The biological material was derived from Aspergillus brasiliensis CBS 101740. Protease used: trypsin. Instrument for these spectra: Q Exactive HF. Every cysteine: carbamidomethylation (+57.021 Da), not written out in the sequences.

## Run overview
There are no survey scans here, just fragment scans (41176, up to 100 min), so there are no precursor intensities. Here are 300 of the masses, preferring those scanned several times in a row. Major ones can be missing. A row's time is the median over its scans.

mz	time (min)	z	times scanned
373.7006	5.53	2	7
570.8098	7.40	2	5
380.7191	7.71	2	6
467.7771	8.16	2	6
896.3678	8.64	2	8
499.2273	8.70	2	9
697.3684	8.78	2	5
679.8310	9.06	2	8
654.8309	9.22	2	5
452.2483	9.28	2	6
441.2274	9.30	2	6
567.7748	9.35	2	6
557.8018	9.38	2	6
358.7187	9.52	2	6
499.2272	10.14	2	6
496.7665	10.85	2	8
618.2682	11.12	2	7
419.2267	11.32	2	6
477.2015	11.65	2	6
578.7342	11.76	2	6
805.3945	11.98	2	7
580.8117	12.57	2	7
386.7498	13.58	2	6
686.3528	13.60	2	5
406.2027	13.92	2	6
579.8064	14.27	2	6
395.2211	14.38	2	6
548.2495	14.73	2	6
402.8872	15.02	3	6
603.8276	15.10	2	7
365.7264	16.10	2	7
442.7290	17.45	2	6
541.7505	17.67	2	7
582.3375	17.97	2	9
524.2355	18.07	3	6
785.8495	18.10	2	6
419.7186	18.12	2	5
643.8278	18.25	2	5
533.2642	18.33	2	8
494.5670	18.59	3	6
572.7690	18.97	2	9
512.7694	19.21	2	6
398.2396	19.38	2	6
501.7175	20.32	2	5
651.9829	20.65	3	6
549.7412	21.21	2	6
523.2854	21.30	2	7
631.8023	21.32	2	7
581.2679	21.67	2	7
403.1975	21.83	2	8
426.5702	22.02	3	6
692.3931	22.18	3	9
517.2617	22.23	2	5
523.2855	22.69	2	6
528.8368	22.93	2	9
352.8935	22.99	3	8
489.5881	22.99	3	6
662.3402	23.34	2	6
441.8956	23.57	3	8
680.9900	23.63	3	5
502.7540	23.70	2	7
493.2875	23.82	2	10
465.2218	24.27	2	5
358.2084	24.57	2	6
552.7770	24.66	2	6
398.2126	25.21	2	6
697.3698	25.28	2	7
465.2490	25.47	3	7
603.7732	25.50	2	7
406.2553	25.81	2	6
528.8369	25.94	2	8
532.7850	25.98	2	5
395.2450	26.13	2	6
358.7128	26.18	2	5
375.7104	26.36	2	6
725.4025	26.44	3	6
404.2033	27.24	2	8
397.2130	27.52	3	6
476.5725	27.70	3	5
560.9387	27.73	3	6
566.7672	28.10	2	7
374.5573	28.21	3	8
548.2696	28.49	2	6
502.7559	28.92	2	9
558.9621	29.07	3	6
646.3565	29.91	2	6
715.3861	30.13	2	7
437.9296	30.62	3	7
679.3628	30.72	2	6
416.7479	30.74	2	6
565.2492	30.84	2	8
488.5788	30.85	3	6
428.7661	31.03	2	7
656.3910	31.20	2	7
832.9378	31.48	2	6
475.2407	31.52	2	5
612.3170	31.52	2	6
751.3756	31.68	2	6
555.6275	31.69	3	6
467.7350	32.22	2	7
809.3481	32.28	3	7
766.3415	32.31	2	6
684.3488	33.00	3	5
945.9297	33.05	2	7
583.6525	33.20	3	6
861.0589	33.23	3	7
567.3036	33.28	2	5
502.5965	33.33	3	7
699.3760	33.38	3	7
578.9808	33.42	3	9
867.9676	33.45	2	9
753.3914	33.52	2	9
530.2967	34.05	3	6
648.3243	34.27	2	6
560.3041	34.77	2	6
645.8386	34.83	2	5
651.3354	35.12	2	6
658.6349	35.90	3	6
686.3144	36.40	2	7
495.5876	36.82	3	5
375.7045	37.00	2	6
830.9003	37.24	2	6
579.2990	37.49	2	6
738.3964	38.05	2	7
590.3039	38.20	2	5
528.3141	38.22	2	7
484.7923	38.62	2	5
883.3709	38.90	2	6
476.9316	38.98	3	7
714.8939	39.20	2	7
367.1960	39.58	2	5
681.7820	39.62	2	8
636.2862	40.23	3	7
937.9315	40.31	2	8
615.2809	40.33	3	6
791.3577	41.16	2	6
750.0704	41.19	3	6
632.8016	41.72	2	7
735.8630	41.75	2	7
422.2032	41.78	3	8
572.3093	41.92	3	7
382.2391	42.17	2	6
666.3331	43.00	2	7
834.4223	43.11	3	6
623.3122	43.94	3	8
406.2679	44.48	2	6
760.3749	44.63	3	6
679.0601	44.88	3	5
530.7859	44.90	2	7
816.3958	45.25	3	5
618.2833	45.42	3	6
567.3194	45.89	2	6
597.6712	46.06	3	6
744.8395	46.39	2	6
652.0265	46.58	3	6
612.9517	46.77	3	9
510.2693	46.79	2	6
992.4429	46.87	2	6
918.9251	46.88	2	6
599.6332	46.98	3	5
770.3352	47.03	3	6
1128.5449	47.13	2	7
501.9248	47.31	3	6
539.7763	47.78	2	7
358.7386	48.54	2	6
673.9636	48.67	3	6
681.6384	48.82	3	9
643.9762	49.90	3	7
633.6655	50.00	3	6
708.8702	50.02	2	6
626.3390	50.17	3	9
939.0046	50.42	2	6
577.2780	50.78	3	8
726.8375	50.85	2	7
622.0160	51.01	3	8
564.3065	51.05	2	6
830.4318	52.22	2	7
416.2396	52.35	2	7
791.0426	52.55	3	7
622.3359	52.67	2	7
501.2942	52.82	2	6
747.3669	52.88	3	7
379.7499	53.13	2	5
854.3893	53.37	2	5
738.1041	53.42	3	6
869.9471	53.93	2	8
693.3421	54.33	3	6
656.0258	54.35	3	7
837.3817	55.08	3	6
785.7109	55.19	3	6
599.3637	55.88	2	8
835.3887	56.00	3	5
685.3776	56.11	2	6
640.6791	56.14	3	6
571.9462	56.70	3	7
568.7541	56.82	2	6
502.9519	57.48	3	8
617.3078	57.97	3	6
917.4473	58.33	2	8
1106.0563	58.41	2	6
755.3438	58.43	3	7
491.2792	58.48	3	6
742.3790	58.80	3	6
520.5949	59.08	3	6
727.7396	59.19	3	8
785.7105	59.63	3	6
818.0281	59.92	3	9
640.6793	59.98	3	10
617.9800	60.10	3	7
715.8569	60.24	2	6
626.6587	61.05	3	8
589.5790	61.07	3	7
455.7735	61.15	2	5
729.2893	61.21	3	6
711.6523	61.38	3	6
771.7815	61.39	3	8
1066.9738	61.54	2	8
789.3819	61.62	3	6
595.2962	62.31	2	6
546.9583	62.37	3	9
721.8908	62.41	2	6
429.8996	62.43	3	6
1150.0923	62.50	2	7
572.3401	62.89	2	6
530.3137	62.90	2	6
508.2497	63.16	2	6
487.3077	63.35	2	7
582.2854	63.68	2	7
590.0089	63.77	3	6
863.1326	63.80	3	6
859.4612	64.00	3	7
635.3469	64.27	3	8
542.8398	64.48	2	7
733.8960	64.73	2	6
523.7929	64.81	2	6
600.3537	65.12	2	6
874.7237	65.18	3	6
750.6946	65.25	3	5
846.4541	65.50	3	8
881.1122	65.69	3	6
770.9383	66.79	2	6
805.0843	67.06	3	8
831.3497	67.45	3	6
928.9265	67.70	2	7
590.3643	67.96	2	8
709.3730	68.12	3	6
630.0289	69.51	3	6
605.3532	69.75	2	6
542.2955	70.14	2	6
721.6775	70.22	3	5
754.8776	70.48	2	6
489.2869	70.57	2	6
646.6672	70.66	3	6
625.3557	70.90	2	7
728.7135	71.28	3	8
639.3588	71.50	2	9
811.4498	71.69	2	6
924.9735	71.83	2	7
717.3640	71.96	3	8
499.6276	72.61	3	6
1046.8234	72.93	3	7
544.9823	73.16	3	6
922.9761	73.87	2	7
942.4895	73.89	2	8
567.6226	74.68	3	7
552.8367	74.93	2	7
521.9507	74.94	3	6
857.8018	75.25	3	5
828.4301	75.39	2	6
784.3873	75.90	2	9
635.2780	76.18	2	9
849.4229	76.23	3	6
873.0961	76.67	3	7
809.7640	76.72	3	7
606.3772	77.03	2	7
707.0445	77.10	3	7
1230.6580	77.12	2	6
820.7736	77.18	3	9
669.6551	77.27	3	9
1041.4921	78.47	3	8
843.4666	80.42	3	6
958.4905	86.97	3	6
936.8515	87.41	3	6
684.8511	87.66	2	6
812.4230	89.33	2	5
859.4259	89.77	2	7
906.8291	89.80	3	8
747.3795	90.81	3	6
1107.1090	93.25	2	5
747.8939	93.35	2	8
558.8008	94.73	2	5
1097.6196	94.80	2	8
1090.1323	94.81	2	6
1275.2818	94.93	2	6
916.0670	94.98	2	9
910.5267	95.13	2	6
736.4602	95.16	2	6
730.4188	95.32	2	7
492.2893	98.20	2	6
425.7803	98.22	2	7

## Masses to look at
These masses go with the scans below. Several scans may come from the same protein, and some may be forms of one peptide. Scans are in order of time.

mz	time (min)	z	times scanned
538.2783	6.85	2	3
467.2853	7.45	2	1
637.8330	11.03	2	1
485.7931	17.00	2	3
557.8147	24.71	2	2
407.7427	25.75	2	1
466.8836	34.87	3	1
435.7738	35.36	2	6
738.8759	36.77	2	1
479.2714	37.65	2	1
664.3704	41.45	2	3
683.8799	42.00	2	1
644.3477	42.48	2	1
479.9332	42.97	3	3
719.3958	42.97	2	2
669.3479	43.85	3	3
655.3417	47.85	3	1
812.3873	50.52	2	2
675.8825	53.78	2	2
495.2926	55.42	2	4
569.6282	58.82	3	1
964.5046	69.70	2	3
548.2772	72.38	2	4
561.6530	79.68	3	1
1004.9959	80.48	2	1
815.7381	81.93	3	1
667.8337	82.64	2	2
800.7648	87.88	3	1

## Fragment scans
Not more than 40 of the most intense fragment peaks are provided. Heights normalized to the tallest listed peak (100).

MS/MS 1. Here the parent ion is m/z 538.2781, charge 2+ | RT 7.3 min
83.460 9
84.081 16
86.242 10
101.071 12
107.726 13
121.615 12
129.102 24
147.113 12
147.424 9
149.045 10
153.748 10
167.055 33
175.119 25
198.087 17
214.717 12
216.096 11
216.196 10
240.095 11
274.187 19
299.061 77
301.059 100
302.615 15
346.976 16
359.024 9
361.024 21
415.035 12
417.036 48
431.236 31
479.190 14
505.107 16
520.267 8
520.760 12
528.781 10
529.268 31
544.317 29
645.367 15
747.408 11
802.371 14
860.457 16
Candidate: QSNTTLGAQR
How sure: 0.99
Alternative assignments: nothing close
From: Short-chain dehydrogenases/reductase (ASPBRDRAFT_197581, A0A1L9UDW8)
What each peak is: a1 = 101.071, y1 = 175.119, b2-H2O = 198.087, b2 = 216.096, y4 = 431.236, p-H2O²⁺ = 529.268, y5 = 544.317, y6 = 645.367, y8 = 860.457

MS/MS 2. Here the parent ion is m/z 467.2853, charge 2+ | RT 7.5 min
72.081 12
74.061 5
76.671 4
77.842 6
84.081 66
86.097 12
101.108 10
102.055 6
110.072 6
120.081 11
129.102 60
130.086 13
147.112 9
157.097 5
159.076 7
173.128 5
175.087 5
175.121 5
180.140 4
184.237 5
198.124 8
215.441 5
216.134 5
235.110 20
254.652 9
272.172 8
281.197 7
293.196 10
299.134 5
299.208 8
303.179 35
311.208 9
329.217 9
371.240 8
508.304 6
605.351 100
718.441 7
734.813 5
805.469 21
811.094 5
Candidate: KSIPHVPR
How sure: 0.99
Alternative assignments: nothing close
From: Large ribosomal subunit protein uL23 N-terminal domain-containing protein (ASPBRDRAFT_199197, A0A1L9UAS4)
What each peak is: V immonium = 72.081, K-NH3 immonium = 84.081, L/I immonium = 86.097, a1 = 101.108, H immonium = 110.072, y1 = 175.121, b2-H2O = 198.124, b2 = 216.134, y4²⁺ = 254.652, y2 = 272.172, y5²⁺ = 303.179, b3-H2O = 311.208, b3 = 329.217, y3 = 371.240, y4 = 508.304, y5 = 605.351, y6 = 718.441, y7 = 805.469

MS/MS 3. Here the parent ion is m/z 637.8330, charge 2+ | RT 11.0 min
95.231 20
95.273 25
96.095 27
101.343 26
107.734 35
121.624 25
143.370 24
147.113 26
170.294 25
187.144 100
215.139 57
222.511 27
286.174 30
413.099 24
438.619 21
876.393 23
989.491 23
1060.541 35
Candidate: TIAISTEHSSTK
How sure: 0.90
Alternative assignments: nothing close
From: Pyrimidine-specific carbamoyl phosphate synthase-aspartate carbamoyl transferase (ASPBRDRAFT_28713, A0A1L9UPP6)
What each peak is: y1 = 147.113, a2 = 187.144, b2 = 215.139, b3 = 286.174, y8 = 876.393, y9 = 989.491, y10 = 1060.541

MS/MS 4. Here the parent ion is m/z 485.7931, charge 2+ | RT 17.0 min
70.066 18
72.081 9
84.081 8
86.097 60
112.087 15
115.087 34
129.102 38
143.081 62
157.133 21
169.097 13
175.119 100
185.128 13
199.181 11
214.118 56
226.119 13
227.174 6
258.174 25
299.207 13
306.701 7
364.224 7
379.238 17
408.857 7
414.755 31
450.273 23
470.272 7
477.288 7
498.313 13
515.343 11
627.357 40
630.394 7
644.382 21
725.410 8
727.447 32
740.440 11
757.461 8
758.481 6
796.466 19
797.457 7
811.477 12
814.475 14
Candidate: AAAIEALRR
How sure: 0.99
Alternative assignments: nothing close
From: Uncharacterized protein (ASPBRDRAFT_186543, A0A1L9U6M8)
What each peak is: L/I immonium = 86.097, R-NH3 immonium = 112.087, a2 = 115.087, b2 = 143.081, AI-CO internal = 157.133, y1 = 175.119, AI internal = 185.128, b3 = 214.118, y4²⁺ = 258.174, y6²⁺ = 379.238, y7²⁺ = 414.755, y8²⁺ = 450.273, EALR internal = 470.272, y4-NH3 = 498.313, y4 = 515.343, y5-NH3 = 627.357, y5 = 644.382, y6-NH3 = 740.440, y6 = 757.461, b8 = 796.466, y7-NH3 = 811.477

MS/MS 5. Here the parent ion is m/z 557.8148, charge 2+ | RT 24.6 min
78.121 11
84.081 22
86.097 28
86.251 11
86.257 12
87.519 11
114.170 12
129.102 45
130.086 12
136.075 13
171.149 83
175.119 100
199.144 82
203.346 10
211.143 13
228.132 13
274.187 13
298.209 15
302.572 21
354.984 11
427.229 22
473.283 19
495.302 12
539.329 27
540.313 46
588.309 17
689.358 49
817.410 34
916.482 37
Candidate: VVVQTDGQLR
How sure: 0.99
Alternative assignments: nothing close
From: Glutamate synthase [NADH] (ASPBRDRAFT_195651, A0A1L9UMR5)
What each peak is: L/I immonium = 86.097, a2 = 171.149, y1 = 175.119, b2 = 199.144, VQ internal = 228.132, b3 = 298.209, y4 = 473.283, y5 = 588.309, y6 = 689.358, y7 = 817.410, y8 = 916.482

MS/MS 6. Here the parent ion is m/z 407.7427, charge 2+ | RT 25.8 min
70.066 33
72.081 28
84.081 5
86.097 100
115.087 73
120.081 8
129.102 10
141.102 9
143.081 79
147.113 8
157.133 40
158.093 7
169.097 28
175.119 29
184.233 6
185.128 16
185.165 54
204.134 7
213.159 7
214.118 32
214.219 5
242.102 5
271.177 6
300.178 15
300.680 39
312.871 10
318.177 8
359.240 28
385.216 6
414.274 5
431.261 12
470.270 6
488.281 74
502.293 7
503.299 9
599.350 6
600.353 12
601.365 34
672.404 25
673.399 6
Relative to scan 4, the neutral mass is about 156.10 Da lighter. Recurring here: scan 4's b2, b3 and y1. Shifted by that mass: scan 4's y4 to 359.240 (y3 here), y5 to 488.281 (y4 here), y6 to 601.365 (y5 here).
Candidate: AAAIEALR
How sure: 0.99
Alternative assignments: nothing close
From: Uncharacterized protein (ASPBRDRAFT_186543, A0A1L9U6M8)
What each peak is: L/I immonium = 86.097, a2 = 115.087, b2 = 143.081, AI-CO internal = 157.133, y1-NH3 = 158.093, y1 = 175.119, AI internal = 185.128, b3 = 214.118, y2-NH3 = 271.177, y3 = 359.240, y4-H2O = 470.270, y4 = 488.281, y5 = 601.365, y6 = 672.404

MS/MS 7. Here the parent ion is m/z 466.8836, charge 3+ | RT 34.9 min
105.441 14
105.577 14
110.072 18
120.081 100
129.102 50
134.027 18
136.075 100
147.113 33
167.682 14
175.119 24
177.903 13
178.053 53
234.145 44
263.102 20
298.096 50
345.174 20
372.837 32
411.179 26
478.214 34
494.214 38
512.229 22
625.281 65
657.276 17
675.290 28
Candidate: CHLTYVFDESK
How sure: 0.99
Alternative assignments: nothing close
From: Ubiquitin-like domain-containing protein (ASPBRDRAFT_117870, A0A1L9UX45)
What each peak is: H immonium = 110.072, F immonium = 120.081, y1-H2O = 129.102, Y immonium = 136.075, y1 = 147.113, y2 = 234.145, FD internal = 263.102, b2 = 298.096, y3-H2O = 345.174, b3 = 411.179, y4 = 478.214, b4-H2O = 494.214, b4 = 512.229, y5 = 625.281, b5-H2O = 657.276, b5 = 675.290

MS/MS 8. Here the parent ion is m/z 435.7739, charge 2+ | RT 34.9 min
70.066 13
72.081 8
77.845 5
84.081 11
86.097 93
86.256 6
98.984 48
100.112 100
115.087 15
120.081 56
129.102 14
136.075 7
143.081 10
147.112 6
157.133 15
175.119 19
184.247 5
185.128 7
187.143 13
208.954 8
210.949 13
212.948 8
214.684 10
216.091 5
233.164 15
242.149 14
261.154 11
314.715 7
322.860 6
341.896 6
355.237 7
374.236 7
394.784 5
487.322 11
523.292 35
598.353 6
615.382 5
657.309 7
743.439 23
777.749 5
Candidate: AALQILNK
How sure: 0.99
Alternative assignments: nothing close
From: Uncharacterized protein (ASPBRDRAFT_192922, A0A1L9UR72)
What each peak is: K-NH3 immonium = 84.081, L/I immonium = 86.097, a2 = 115.087, y1-H2O = 129.102, b2 = 143.081, y1 = 147.112, y2 = 261.154, y3 = 374.236, y4 = 487.322, y5-NH3 = 598.353, y5 = 615.382

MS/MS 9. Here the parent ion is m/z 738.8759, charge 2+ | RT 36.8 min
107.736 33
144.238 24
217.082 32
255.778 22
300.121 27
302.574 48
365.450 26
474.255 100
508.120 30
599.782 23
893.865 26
Candidate: SETVSDATVIPTEK
How sure: 0.60
Alternative assignments: nothing close
From: Pyrimidine-specific carbamoyl phosphate synthase-aspartate carbamoyl transferase (ASPBRDRAFT_28713, A0A1L9UPP6), if the peptide is right
What each peak is: b2 = 217.082, b3-H2O = 300.121, y4 = 474.255

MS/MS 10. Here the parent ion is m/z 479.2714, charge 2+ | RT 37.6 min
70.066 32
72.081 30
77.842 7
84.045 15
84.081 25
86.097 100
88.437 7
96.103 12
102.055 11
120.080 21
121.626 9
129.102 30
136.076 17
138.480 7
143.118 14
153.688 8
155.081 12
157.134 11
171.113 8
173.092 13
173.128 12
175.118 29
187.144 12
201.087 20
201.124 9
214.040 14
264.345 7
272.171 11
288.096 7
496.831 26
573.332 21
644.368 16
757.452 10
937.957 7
Candidate: AEIAIEVGR
How sure: 0.98
Alternative assignments: nothing close
From: Pre-mRNA-splicing factor (ASPBRDRAFT_49832, A0A1L9UYQ1)
What each peak is: V immonium = 72.081, E-H2O immonium = 84.045, L/I immonium = 86.097, E immonium = 102.055, a2 = 173.092, y1 = 175.118, b2 = 201.087, y5 = 573.332, y6 = 644.368, y7 = 757.452

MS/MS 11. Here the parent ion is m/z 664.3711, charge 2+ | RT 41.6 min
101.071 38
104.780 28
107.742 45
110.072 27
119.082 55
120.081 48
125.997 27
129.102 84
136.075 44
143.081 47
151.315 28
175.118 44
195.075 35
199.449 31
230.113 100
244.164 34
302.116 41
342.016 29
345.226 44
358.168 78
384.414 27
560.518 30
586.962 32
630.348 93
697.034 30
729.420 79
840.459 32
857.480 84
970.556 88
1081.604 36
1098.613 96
Candidate: TQQLQVAVDAVR
How sure: 0.99
Alternative assignments: nothing close
From: MICOS complex subunit MIC60 (ASPBRDRAFT_75860, A0A1L9UHW4)
What each peak is: Q immonium = 101.071, y1 = 175.118, b2 = 230.113, y3 = 345.226, b3 = 358.168, y6 = 630.348, y7 = 729.420, y8-NH3 = 840.459, y8 = 857.480, y9 = 970.556, y10-NH3 = 1081.604, y10 = 1098.613

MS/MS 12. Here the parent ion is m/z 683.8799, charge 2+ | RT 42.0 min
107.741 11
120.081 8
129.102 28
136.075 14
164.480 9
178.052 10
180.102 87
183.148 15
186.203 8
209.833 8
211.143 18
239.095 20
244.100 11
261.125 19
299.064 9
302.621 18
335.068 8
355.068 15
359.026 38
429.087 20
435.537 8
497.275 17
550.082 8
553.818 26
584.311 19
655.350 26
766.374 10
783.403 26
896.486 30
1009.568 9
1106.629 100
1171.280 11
Candidate: LM[Oxidation]PLLQASPGPAR
How sure: 0.99
Alternative assignments: nothing close
From: Short-chain dehydrogenases/reductase (ASPBRDRAFT_197581, A0A1L9UDW8)
What each peak is: PL-CO internal = 183.148, PL internal = 211.143, b2 = 261.125, y5 = 497.275, y11²⁺ = 553.818, y6 = 584.311, y7 = 655.350, y8-NH3 = 766.374, y8 = 783.403, y9 = 896.486, y10 = 1009.568, y11 = 1106.629

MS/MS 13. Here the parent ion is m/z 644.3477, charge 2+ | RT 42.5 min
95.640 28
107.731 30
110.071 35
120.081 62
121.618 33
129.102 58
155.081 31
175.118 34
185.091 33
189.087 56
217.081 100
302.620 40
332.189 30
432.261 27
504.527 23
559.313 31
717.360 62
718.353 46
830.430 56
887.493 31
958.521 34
Candidate: SEIATNILNNAK
How sure: 0.90
Alternative assignments: nothing close
From: phosphoserine transaminase (ASPBRDRAFT_39123, A0A1L9UYB7)
What each peak is: y1-H2O = 129.102, a2 = 189.087, b2 = 217.081, y3 = 332.189, y5 = 559.313, y8 = 887.493, y9 = 958.521

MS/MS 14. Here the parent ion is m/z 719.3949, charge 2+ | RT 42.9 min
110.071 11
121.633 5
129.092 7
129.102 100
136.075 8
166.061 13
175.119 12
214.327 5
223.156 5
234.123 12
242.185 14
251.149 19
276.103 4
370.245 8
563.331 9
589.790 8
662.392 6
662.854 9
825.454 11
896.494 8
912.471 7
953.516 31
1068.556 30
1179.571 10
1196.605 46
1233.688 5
Candidate: LKQDGAYVQFLR
How sure: 0.99
Alternative assignments: nothing close
From: Uncharacterized protein (ASPBRDRAFT_186543, A0A1L9U6M8)
What each peak is: Y immonium = 136.075, y1 = 175.119, b2 = 242.185, b3 = 370.245, y4 = 563.331, y10-H2O²⁺ = 589.790, y5 = 662.392, y11²⁺ = 662.854, y6 = 825.454, y7 = 896.494, y8 = 953.516, y9 = 1068.556, y10-NH3 = 1179.571, y10 = 1196.605

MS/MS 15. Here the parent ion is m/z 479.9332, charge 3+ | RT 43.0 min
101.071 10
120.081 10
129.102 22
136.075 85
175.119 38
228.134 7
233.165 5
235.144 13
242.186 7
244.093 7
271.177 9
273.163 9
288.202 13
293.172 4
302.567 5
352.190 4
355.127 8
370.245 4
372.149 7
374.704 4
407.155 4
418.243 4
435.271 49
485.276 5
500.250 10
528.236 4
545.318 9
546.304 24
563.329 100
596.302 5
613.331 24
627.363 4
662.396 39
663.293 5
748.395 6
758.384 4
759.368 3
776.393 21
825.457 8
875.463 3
The same neutral mass as scan 14, in a different charge state and at about the same time. Shared peaks include that scan's b2, b3, y1, y4, y5 and y6.
Candidate: LKQDGAYVQFLR
How sure: 0.95
Alternative assignments: nothing close
From: Uncharacterized protein (ASPBRDRAFT_186543, A0A1L9U6M8)
What each peak is: Q immonium = 101.071, F immonium = 120.081, Y immonium = 136.075, y1 = 175.119, VQ internal = 228.134, b2 = 242.186, QD internal = 244.093, y2-NH3 = 271.177, y2 = 288.202, b3 = 370.245, QDGA internal = 372.149, DGAY internal = 407.155, y3-NH3 = 418.243, y3 = 435.271, b4 = 485.276, y4-H2O = 545.318, y4-NH3 = 546.304, y4 = 563.329, b6-NH3 = 596.302, b6 = 613.331, y5 = 662.396, a7 = 748.395, b7-H2O = 758.384, b7-NH3 = 759.368, b7 = 776.393, y6 = 825.457, b8 = 875.463

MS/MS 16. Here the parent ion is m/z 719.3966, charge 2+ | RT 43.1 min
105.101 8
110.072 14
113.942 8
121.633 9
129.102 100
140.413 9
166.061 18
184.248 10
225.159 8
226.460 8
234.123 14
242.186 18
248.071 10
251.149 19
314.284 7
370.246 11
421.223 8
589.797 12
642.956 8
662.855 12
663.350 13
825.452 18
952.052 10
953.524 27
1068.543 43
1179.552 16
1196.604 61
The same neutral mass as scan 15, in a different charge state and at about the same time. The peaks in common include that scan's b2, b3 and y6.
Candidate: LKQDGAYVQFLR
How sure: 0.90
Alternative assignments: nothing close
From: Uncharacterized protein (ASPBRDRAFT_186543, A0A1L9U6M8)
What each peak is: b2-NH3 = 225.159, b2 = 242.186, b3 = 370.246, y10-H2O²⁺ = 589.797, y11²⁺ = 662.855, y6 = 825.452, y8 = 953.524, y9 = 1068.543, y10 = 1196.604

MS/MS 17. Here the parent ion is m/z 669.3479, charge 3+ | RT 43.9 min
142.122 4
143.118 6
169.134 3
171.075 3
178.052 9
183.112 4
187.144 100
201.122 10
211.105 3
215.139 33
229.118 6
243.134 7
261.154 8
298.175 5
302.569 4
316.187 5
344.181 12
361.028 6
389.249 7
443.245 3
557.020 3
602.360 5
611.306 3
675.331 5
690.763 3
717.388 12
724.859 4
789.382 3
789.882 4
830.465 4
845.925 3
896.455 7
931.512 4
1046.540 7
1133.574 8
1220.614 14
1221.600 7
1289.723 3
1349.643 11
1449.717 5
Candidate: TITLEVESSDTIDNVKNK
How sure: 0.99
Alternative assignments: nothing close
From: a variant or close relative of Ubiquitin-like domain-containing protein (ASPBRDRAFT_117870, A0A1L9UX45)
What each peak is: a2 = 187.144, EV-CO internal = 201.122, EV-H2O internal = 211.105, b2 = 215.139, EV internal = 229.118, LE internal = 243.134, y2 = 261.154, b3-H2O = 298.175, b3 = 316.187, TLE internal = 344.181, y3 = 389.249, TLEV internal = 443.245, y5 = 602.360, y12²⁺ = 675.331, y6 = 717.388, y13²⁺ = 724.859, y14²⁺ = 789.382, y14²⁺ isotope = 789.882, y7 = 830.465, y15²⁺ = 845.925, y16²⁺ = 896.455, y8 = 931.512, y9 = 1046.540, y10 = 1133.574, y11 = 1220.614, y12 = 1349.643

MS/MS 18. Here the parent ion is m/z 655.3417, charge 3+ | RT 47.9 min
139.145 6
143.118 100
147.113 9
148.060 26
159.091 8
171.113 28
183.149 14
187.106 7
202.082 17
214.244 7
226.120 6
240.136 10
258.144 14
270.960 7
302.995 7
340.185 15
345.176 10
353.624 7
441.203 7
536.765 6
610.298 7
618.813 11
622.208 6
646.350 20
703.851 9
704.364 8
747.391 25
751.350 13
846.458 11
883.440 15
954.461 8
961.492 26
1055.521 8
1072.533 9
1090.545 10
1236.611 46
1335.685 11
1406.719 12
Candidate: GINSSVAVFQDVTGNAKEK
How sure: 0.99
Alternative assignments: nothing close
From: Ketol-acid reductoisomerase, mitochondrial (ASPBRDRAFT_45871, A0A1L9UCW8)
What each peak is: a2 = 143.118, y1 = 147.113, b2 = 171.113, SV internal = 187.106, NS internal = 202.082, y2-H2O = 258.144, SSVA internal = 345.176, b5-H2O = 441.203, y10-NH3²⁺ = 536.765, y11-NH3²⁺ = 610.298, y11²⁺ = 618.813, y6 = 646.350, y7 = 747.391, y8 = 846.458, y9 = 961.492, y10-NH3 = 1072.533, y11 = 1236.611, y12 = 1335.685, y13 = 1406.719

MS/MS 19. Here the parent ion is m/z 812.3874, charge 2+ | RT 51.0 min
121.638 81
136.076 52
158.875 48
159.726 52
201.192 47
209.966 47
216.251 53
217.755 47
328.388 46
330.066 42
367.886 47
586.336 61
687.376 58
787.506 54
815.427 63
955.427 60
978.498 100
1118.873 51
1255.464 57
Candidate: [Acetyl]-STSNDVYQTPLNSR
How sure: 0.90
Alternative assignments: nothing close
From: Adenylosuccinate lyase (ASPBRDRAFT_406223, A0A1L9UXE2)
What each peak is: Y immonium = 136.076, y5 = 586.336, y6 = 687.376, y7 = 815.427, y8 = 978.498

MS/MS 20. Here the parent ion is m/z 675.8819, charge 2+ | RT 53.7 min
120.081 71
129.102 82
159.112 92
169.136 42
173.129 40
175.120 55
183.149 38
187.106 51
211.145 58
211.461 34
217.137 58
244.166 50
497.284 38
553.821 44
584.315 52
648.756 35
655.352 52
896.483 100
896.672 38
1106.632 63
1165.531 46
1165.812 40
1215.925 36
Against scan 12, this peptide measures about 16.00 Da lighter. Recurring here: scan 12's y5, y6, y7, y11 and y11²⁺.
Candidate: LMPLLQASPGPAR
How sure: 0.99
Alternative assignments: nothing close
From: Short-chain dehydrogenases/reductase (ASPBRDRAFT_197581, A0A1L9UDW8)
What each peak is: y1 = 175.120, a2 = 217.137, y5 = 497.284, y11²⁺ = 553.821, y6 = 584.315, y7 = 655.352, y11 = 1106.632

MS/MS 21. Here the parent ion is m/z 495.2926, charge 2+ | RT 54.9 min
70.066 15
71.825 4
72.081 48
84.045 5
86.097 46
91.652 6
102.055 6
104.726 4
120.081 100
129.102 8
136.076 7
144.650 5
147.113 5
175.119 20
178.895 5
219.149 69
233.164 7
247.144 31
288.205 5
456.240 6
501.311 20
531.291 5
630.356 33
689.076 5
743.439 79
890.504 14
Candidate: VFTPEKLR
How sure: 0.55
Alternative assignments: nothing close
From: ribonuclease Z (ASPBRDRAFT_39629, A0A1L9URX2), if the peptide is right
What each peak is: P immonium = 70.066, V immonium = 72.081, E-H2O immonium = 84.045, L/I immonium = 86.097, E immonium = 102.055, F immonium = 120.081, y1 = 175.119, a2 = 219.149, b2 = 247.144, y2 = 288.205, y6 = 743.439, y7 = 890.504

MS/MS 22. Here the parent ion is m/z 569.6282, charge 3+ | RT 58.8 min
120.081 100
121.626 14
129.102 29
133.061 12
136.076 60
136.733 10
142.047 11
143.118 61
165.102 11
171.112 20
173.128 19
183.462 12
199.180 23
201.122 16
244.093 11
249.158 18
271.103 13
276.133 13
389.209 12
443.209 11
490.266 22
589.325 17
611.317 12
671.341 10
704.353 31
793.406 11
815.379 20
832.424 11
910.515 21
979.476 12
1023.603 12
Against scan 18, this peptide measures about 257.14 Da lighter. Shared peaks include scan 18's b2. Shifted by that mass: that scan's y6 to 389.209 (y4 here), y8 to 589.325 (y6 here), y9 to 704.353 (y7 here), y11 to 979.476 (y9 here).
Candidate: GINSSVAVFQDVTGNAK
How sure: 0.90
Alternative assignments: nothing close
From: Ketol-acid reductoisomerase, mitochondrial (ASPBRDRAFT_45871, A0A1L9UCW8)
What each peak is: F immonium = 120.081, y1-H2O = 129.102, a2 = 143.118, b2 = 171.112, y2-NH3 = 201.122, QD internal = 244.093, FQ internal = 276.133, y4 = 389.209, y5 = 490.266, y6 = 589.325, b7-H2O = 611.317, y7 = 704.353, y8-NH3 = 815.379, y8 = 832.424, y9 = 979.476

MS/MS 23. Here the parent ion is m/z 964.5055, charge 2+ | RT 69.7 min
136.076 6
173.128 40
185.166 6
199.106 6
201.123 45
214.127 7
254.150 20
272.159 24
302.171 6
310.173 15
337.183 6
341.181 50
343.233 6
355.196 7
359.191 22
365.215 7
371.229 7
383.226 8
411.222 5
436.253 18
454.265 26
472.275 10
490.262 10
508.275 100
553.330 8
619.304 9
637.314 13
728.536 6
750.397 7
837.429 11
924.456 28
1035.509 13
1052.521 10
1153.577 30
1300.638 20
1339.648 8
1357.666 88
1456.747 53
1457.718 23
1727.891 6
Candidate: VVCIVGFTQSSLEPTYK
How sure: 0.90
Alternative assignments: nothing close
From: Nucleoside phosphorylase domain-containing protein (ASPBRDRAFT_656341, A0A1L9V2I8)
What each peak is: Y immonium = 136.076, SL-CO internal = 173.128, PT internal = 199.106, SL internal = 201.123, y2 = 310.173, y3 = 411.222, y4-H2O = 490.262, y4 = 508.275, y5-H2O = 619.304, y5 = 637.314, y6 = 750.397, y7 = 837.429, y8 = 924.456, y9-NH3 = 1035.509, y9 = 1052.521, y10 = 1153.577, y11 = 1300.638, y12-H2O = 1339.648, y12 = 1357.666, y13 = 1456.747

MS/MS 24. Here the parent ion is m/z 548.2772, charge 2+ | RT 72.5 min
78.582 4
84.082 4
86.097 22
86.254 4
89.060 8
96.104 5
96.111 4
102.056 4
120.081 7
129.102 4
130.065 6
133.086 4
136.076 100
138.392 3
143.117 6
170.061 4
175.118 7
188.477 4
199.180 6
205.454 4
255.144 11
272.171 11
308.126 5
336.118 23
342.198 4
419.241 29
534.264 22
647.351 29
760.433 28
Candidate: DGYLIDFPR
How sure: 0.99
Alternative assignments: nothing close
From: Nucleoside phosphorylase domain-containing protein (ASPBRDRAFT_656341, A0A1L9V2I8)
What each peak is: L/I immonium = 86.097, F immonium = 120.081, Y immonium = 136.076, y1 = 175.118, y2-NH3 = 255.144, y2 = 272.171, a3 = 308.126, b3 = 336.118, y3 = 419.241, y4 = 534.264, y5 = 647.351, y6 = 760.433

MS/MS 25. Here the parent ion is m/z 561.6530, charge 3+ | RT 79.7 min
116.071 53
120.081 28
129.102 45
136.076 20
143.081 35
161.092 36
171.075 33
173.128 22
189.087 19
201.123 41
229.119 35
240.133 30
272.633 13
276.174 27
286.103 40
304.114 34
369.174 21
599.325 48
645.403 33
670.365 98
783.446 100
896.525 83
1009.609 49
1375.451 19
Candidate: STDLASVLLLASLHSR
How sure: 0.90
Alternative assignments: nothing close
From: Pyrimidine-specific carbamoyl phosphate synthase-aspartate carbamoyl transferase (ASPBRDRAFT_28713, A0A1L9UPP6)
What each peak is: a2 = 161.092, b2-H2O = 171.075, SL-CO internal = 173.128, b2 = 189.087, SL internal = 201.123, DL internal = 229.119, b3-H2O = 286.103, b3 = 304.114, y5 = 599.325, y6 = 670.365, y7 = 783.446, y8 = 896.525, y9 = 1009.609

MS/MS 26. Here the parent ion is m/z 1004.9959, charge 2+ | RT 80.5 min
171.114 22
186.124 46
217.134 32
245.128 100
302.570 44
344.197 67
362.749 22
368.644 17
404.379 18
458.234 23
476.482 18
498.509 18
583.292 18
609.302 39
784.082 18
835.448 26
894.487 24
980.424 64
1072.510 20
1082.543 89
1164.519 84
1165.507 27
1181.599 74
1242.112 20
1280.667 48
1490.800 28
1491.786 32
Candidate: GTDEDPIVVGDFSSTILSR with an M+1 precursor
How sure: 0.60
Alternative assignments: nothing close
From: phosphoserine transaminase (ASPBRDRAFT_39123, A0A1L9UYB7), if the peptide is right
What each peak is: y2-NH3 = 245.128, y10 = 1082.543, y11 = 1181.599, y12 = 1280.667, y14 = 1490.800

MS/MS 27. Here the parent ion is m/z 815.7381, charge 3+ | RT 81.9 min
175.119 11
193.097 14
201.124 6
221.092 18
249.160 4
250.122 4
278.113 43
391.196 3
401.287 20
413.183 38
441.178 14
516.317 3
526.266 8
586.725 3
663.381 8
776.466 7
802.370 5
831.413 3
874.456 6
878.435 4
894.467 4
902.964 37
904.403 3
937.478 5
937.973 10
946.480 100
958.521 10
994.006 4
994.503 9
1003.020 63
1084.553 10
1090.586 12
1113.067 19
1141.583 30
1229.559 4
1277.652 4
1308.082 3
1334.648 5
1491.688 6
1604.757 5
Candidate: YGGYISGSAVREDANEIFDLLR
How sure: 0.99
Alternative assignments: nothing close
From: Nucleoside phosphorylase domain-containing protein (ASPBRDRAFT_656341, A0A1L9V2I8)
What each peak is: y1 = 175.119, a2 = 193.097, IS internal = 201.124, b2 = 221.092, a3 = 250.122, b3 = 278.113, GGYI internal = 391.196, y3 = 401.287, a4 = 413.183, b4 = 441.178, y4 = 516.317, y5 = 663.381, y6 = 776.466, y15²⁺ = 874.456, y16²⁺ = 902.964, y17-H2O²⁺ = 937.478, y17-NH3²⁺ = 937.973, y17²⁺ = 946.480, y18-H2O²⁺ = 994.006, y18-NH3²⁺ = 994.503, y18²⁺ = 1003.020, y19²⁺ = 1084.553, y9 = 1090.586, y20²⁺ = 1113.067, y21²⁺ = 1141.583, y11 = 1334.648

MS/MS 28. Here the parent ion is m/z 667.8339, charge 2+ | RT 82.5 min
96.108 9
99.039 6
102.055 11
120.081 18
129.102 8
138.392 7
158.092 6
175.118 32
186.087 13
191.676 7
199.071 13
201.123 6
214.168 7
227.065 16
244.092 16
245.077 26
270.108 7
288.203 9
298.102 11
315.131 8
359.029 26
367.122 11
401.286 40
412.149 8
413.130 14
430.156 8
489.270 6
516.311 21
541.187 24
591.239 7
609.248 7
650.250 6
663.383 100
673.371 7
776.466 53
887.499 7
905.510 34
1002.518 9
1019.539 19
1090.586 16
Against scan 27, the neutral mass is about 1110.54 Da lighter. Recurring here: that scan's y1, y3, y4, y5, y6 and y9.
Candidate: EDANEIFDLLR
How sure: 0.99
Alternative assignments: nothing close
From: Nucleoside phosphorylase domain-containing protein (ASPBRDRAFT_656341, A0A1L9V2I8)
What each peak is: a1 = 102.055, F immonium = 120.081, y1-NH3 = 158.092, y1 = 175.118, AN internal = 186.087, b2-H2O = 227.065, NE internal = 244.092, b2 = 245.077, y2 = 288.203, b3-H2O = 298.102, ANE internal = 315.131, y3 = 401.286, b4-H2O = 412.149, b4-NH3 = 413.130, b4 = 430.156, IFDL internal = 489.270, y4 = 516.311, b5-H2O = 541.187, y5 = 663.383, y6 = 776.466, y7-H2O = 887.499, y7 = 905.510, y8-NH3 = 1002.518, y8 = 1019.539, y9 = 1090.586

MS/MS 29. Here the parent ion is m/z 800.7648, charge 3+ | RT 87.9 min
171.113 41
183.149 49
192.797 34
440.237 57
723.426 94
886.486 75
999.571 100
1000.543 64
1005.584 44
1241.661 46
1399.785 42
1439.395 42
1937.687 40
Candidate: VASDLSVIESSAELLYGLIHQR
How sure: 0.90
Alternative assignments: nothing close
From: Casein kinase II subunit beta (ASPBRDRAFT_56054, A0A1L9UIF4)
What each peak is: b2 = 171.113, y3 = 440.237, y6 = 723.426, y7 = 886.486, y8 = 999.571, y12 = 1399.785

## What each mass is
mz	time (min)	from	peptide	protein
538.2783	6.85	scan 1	QSNTTLGAQR	Short-chain dehydrogenases/reductase (A0A1L9UDW8)
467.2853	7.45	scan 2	KSIPHVPR	Large ribosomal subunit protein uL23 N-terminal domain-containing protein (A0A1L9UAS4)
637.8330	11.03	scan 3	TIAISTEHSSTK	Pyrimidine-specific carbamoyl phosphate synthase-aspartate carbamoyl transferase (A0A1L9UPP6)
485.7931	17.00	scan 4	AAAIEALRR	Uncharacterized protein (A0A1L9U6M8)
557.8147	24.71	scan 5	VVVQTDGQLR	Glutamate synthase [NADH] (A0A1L9UMR5)
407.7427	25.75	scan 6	AAAIEALR	Uncharacterized protein (A0A1L9U6M8)
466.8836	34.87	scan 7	CHLTYVFDESK	Ubiquitin-like domain-containing protein (A0A1L9UX45)
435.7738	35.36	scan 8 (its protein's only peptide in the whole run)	AALQILNK	Uncharacterized protein (A0A1L9UR72) (rests on one peptide)
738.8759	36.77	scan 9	SETVSDATVIPTEK (uncertain)	Pyrimidine-specific carbamoyl phosphate synthase-aspartate carbamoyl transferase (A0A1L9UPP6), if the peptide is right
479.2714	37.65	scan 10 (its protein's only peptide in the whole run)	AEIAIEVGR	Pre-mRNA-splicing factor (A0A1L9UYQ1) (rests on one peptide)
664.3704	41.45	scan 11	TQQLQVAVDAVR	MICOS complex subunit MIC60 (A0A1L9UHW4)
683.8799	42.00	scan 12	LM[Oxidation]PLLQASPGPAR	Short-chain dehydrogenases/reductase (A0A1L9UDW8)
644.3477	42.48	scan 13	SEIATNILNNAK	phosphoserine transaminase (A0A1L9UYB7)
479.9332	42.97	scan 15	LKQDGAYVQFLR	Uncharacterized protein (A0A1L9U6M8)
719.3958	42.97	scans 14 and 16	LKQDGAYVQFLR	Uncharacterized protein (A0A1L9U6M8)
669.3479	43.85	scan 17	TITLEVESSDTIDNVKNK	a variant or close relative of Ubiquitin-like domain-containing protein (A0A1L9UX45)
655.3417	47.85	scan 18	GINSSVAVFQDVTGNAKEK	Ketol-acid reductoisomerase, mitochondrial (A0A1L9UCW8)
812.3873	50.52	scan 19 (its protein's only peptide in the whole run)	[Acetyl]-STSNDVYQTPLNSR	Adenylosuccinate lyase (A0A1L9UXE2) (rests on one peptide)
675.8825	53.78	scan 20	LMPLLQASPGPAR	Short-chain dehydrogenases/reductase (A0A1L9UDW8)
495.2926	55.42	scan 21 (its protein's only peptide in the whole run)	VFTPEKLR (uncertain)	ribonuclease Z (A0A1L9URX2), if the peptide is right (rests on one peptide)
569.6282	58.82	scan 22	GINSSVAVFQDVTGNAK	Ketol-acid reductoisomerase, mitochondrial (A0A1L9UCW8)
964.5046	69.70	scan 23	VVCIVGFTQSSLEPTYK	Nucleoside phosphorylase domain-containing protein (A0A1L9V2I8)
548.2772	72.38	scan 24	DGYLIDFPR	Nucleoside phosphorylase domain-containing protein (A0A1L9V2I8)
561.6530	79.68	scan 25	STDLASVLLLASLHSR	Pyrimidine-specific carbamoyl phosphate synthase-aspartate carbamoyl transferase (A0A1L9UPP6)
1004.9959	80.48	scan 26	GTDEDPIVVGDFSSTILSR with an M+1 precursor (uncertain)	phosphoserine transaminase (A0A1L9UYB7), if the peptide is right
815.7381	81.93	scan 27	YGGYISGSAVREDANEIFDLLR	Nucleoside phosphorylase domain-containing protein (A0A1L9V2I8)
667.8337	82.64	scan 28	EDANEIFDLLR	Nucleoside phosphorylase domain-containing protein (A0A1L9V2I8)
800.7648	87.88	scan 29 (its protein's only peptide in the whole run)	VASDLSVIESSAELLYGLIHQR	Casein kinase II subunit beta (A0A1L9UIF4) (rests on one peptide)

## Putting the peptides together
- Scans 1, 12 and 20: 2 peptides of Short-chain dehydrogenases/reductase (ASPBRDRAFT_197581, A0A1L9UDW8). These scans cover residues 9-18 and 141-153 of its 334 residues.
- Scans 3 and 25: 2 peptides of Pyrimidine-specific carbamoyl phosphate synthase-aspartate carbamoyl transferase (ASPBRDRAFT_28713, A0A1L9UPP6). These scans cover residues 1677-1692 and 2025-2036 of its 2259 residues. Scan 9 may belong here too.
- Scans 4, 6, 14, 15 and 16: 3 peptides of Uncharacterized protein (ASPBRDRAFT_186543, A0A1L9U6M8). These scans cover residues 146-154 and 190-201 of its 223 residues.
- Scans 7 and 17: 2 peptides of Ubiquitin-like domain-containing protein (ASPBRDRAFT_117870, A0A1L9UX45) or of its close relatives.
- Scans 18 and 22: 2 peptides of Ketol-acid reductoisomerase, mitochondrial (ASPBRDRAFT_45871, A0A1L9UCW8). These scans cover residues 217-235 of its 401 residues.
- Scans 23, 24, 27 and 28: 4 peptides of Nucleoside phosphorylase domain-containing protein (ASPBRDRAFT_656341, A0A1L9V2I8). These scans cover residues 157-195 and 316-324 of its 379 residues.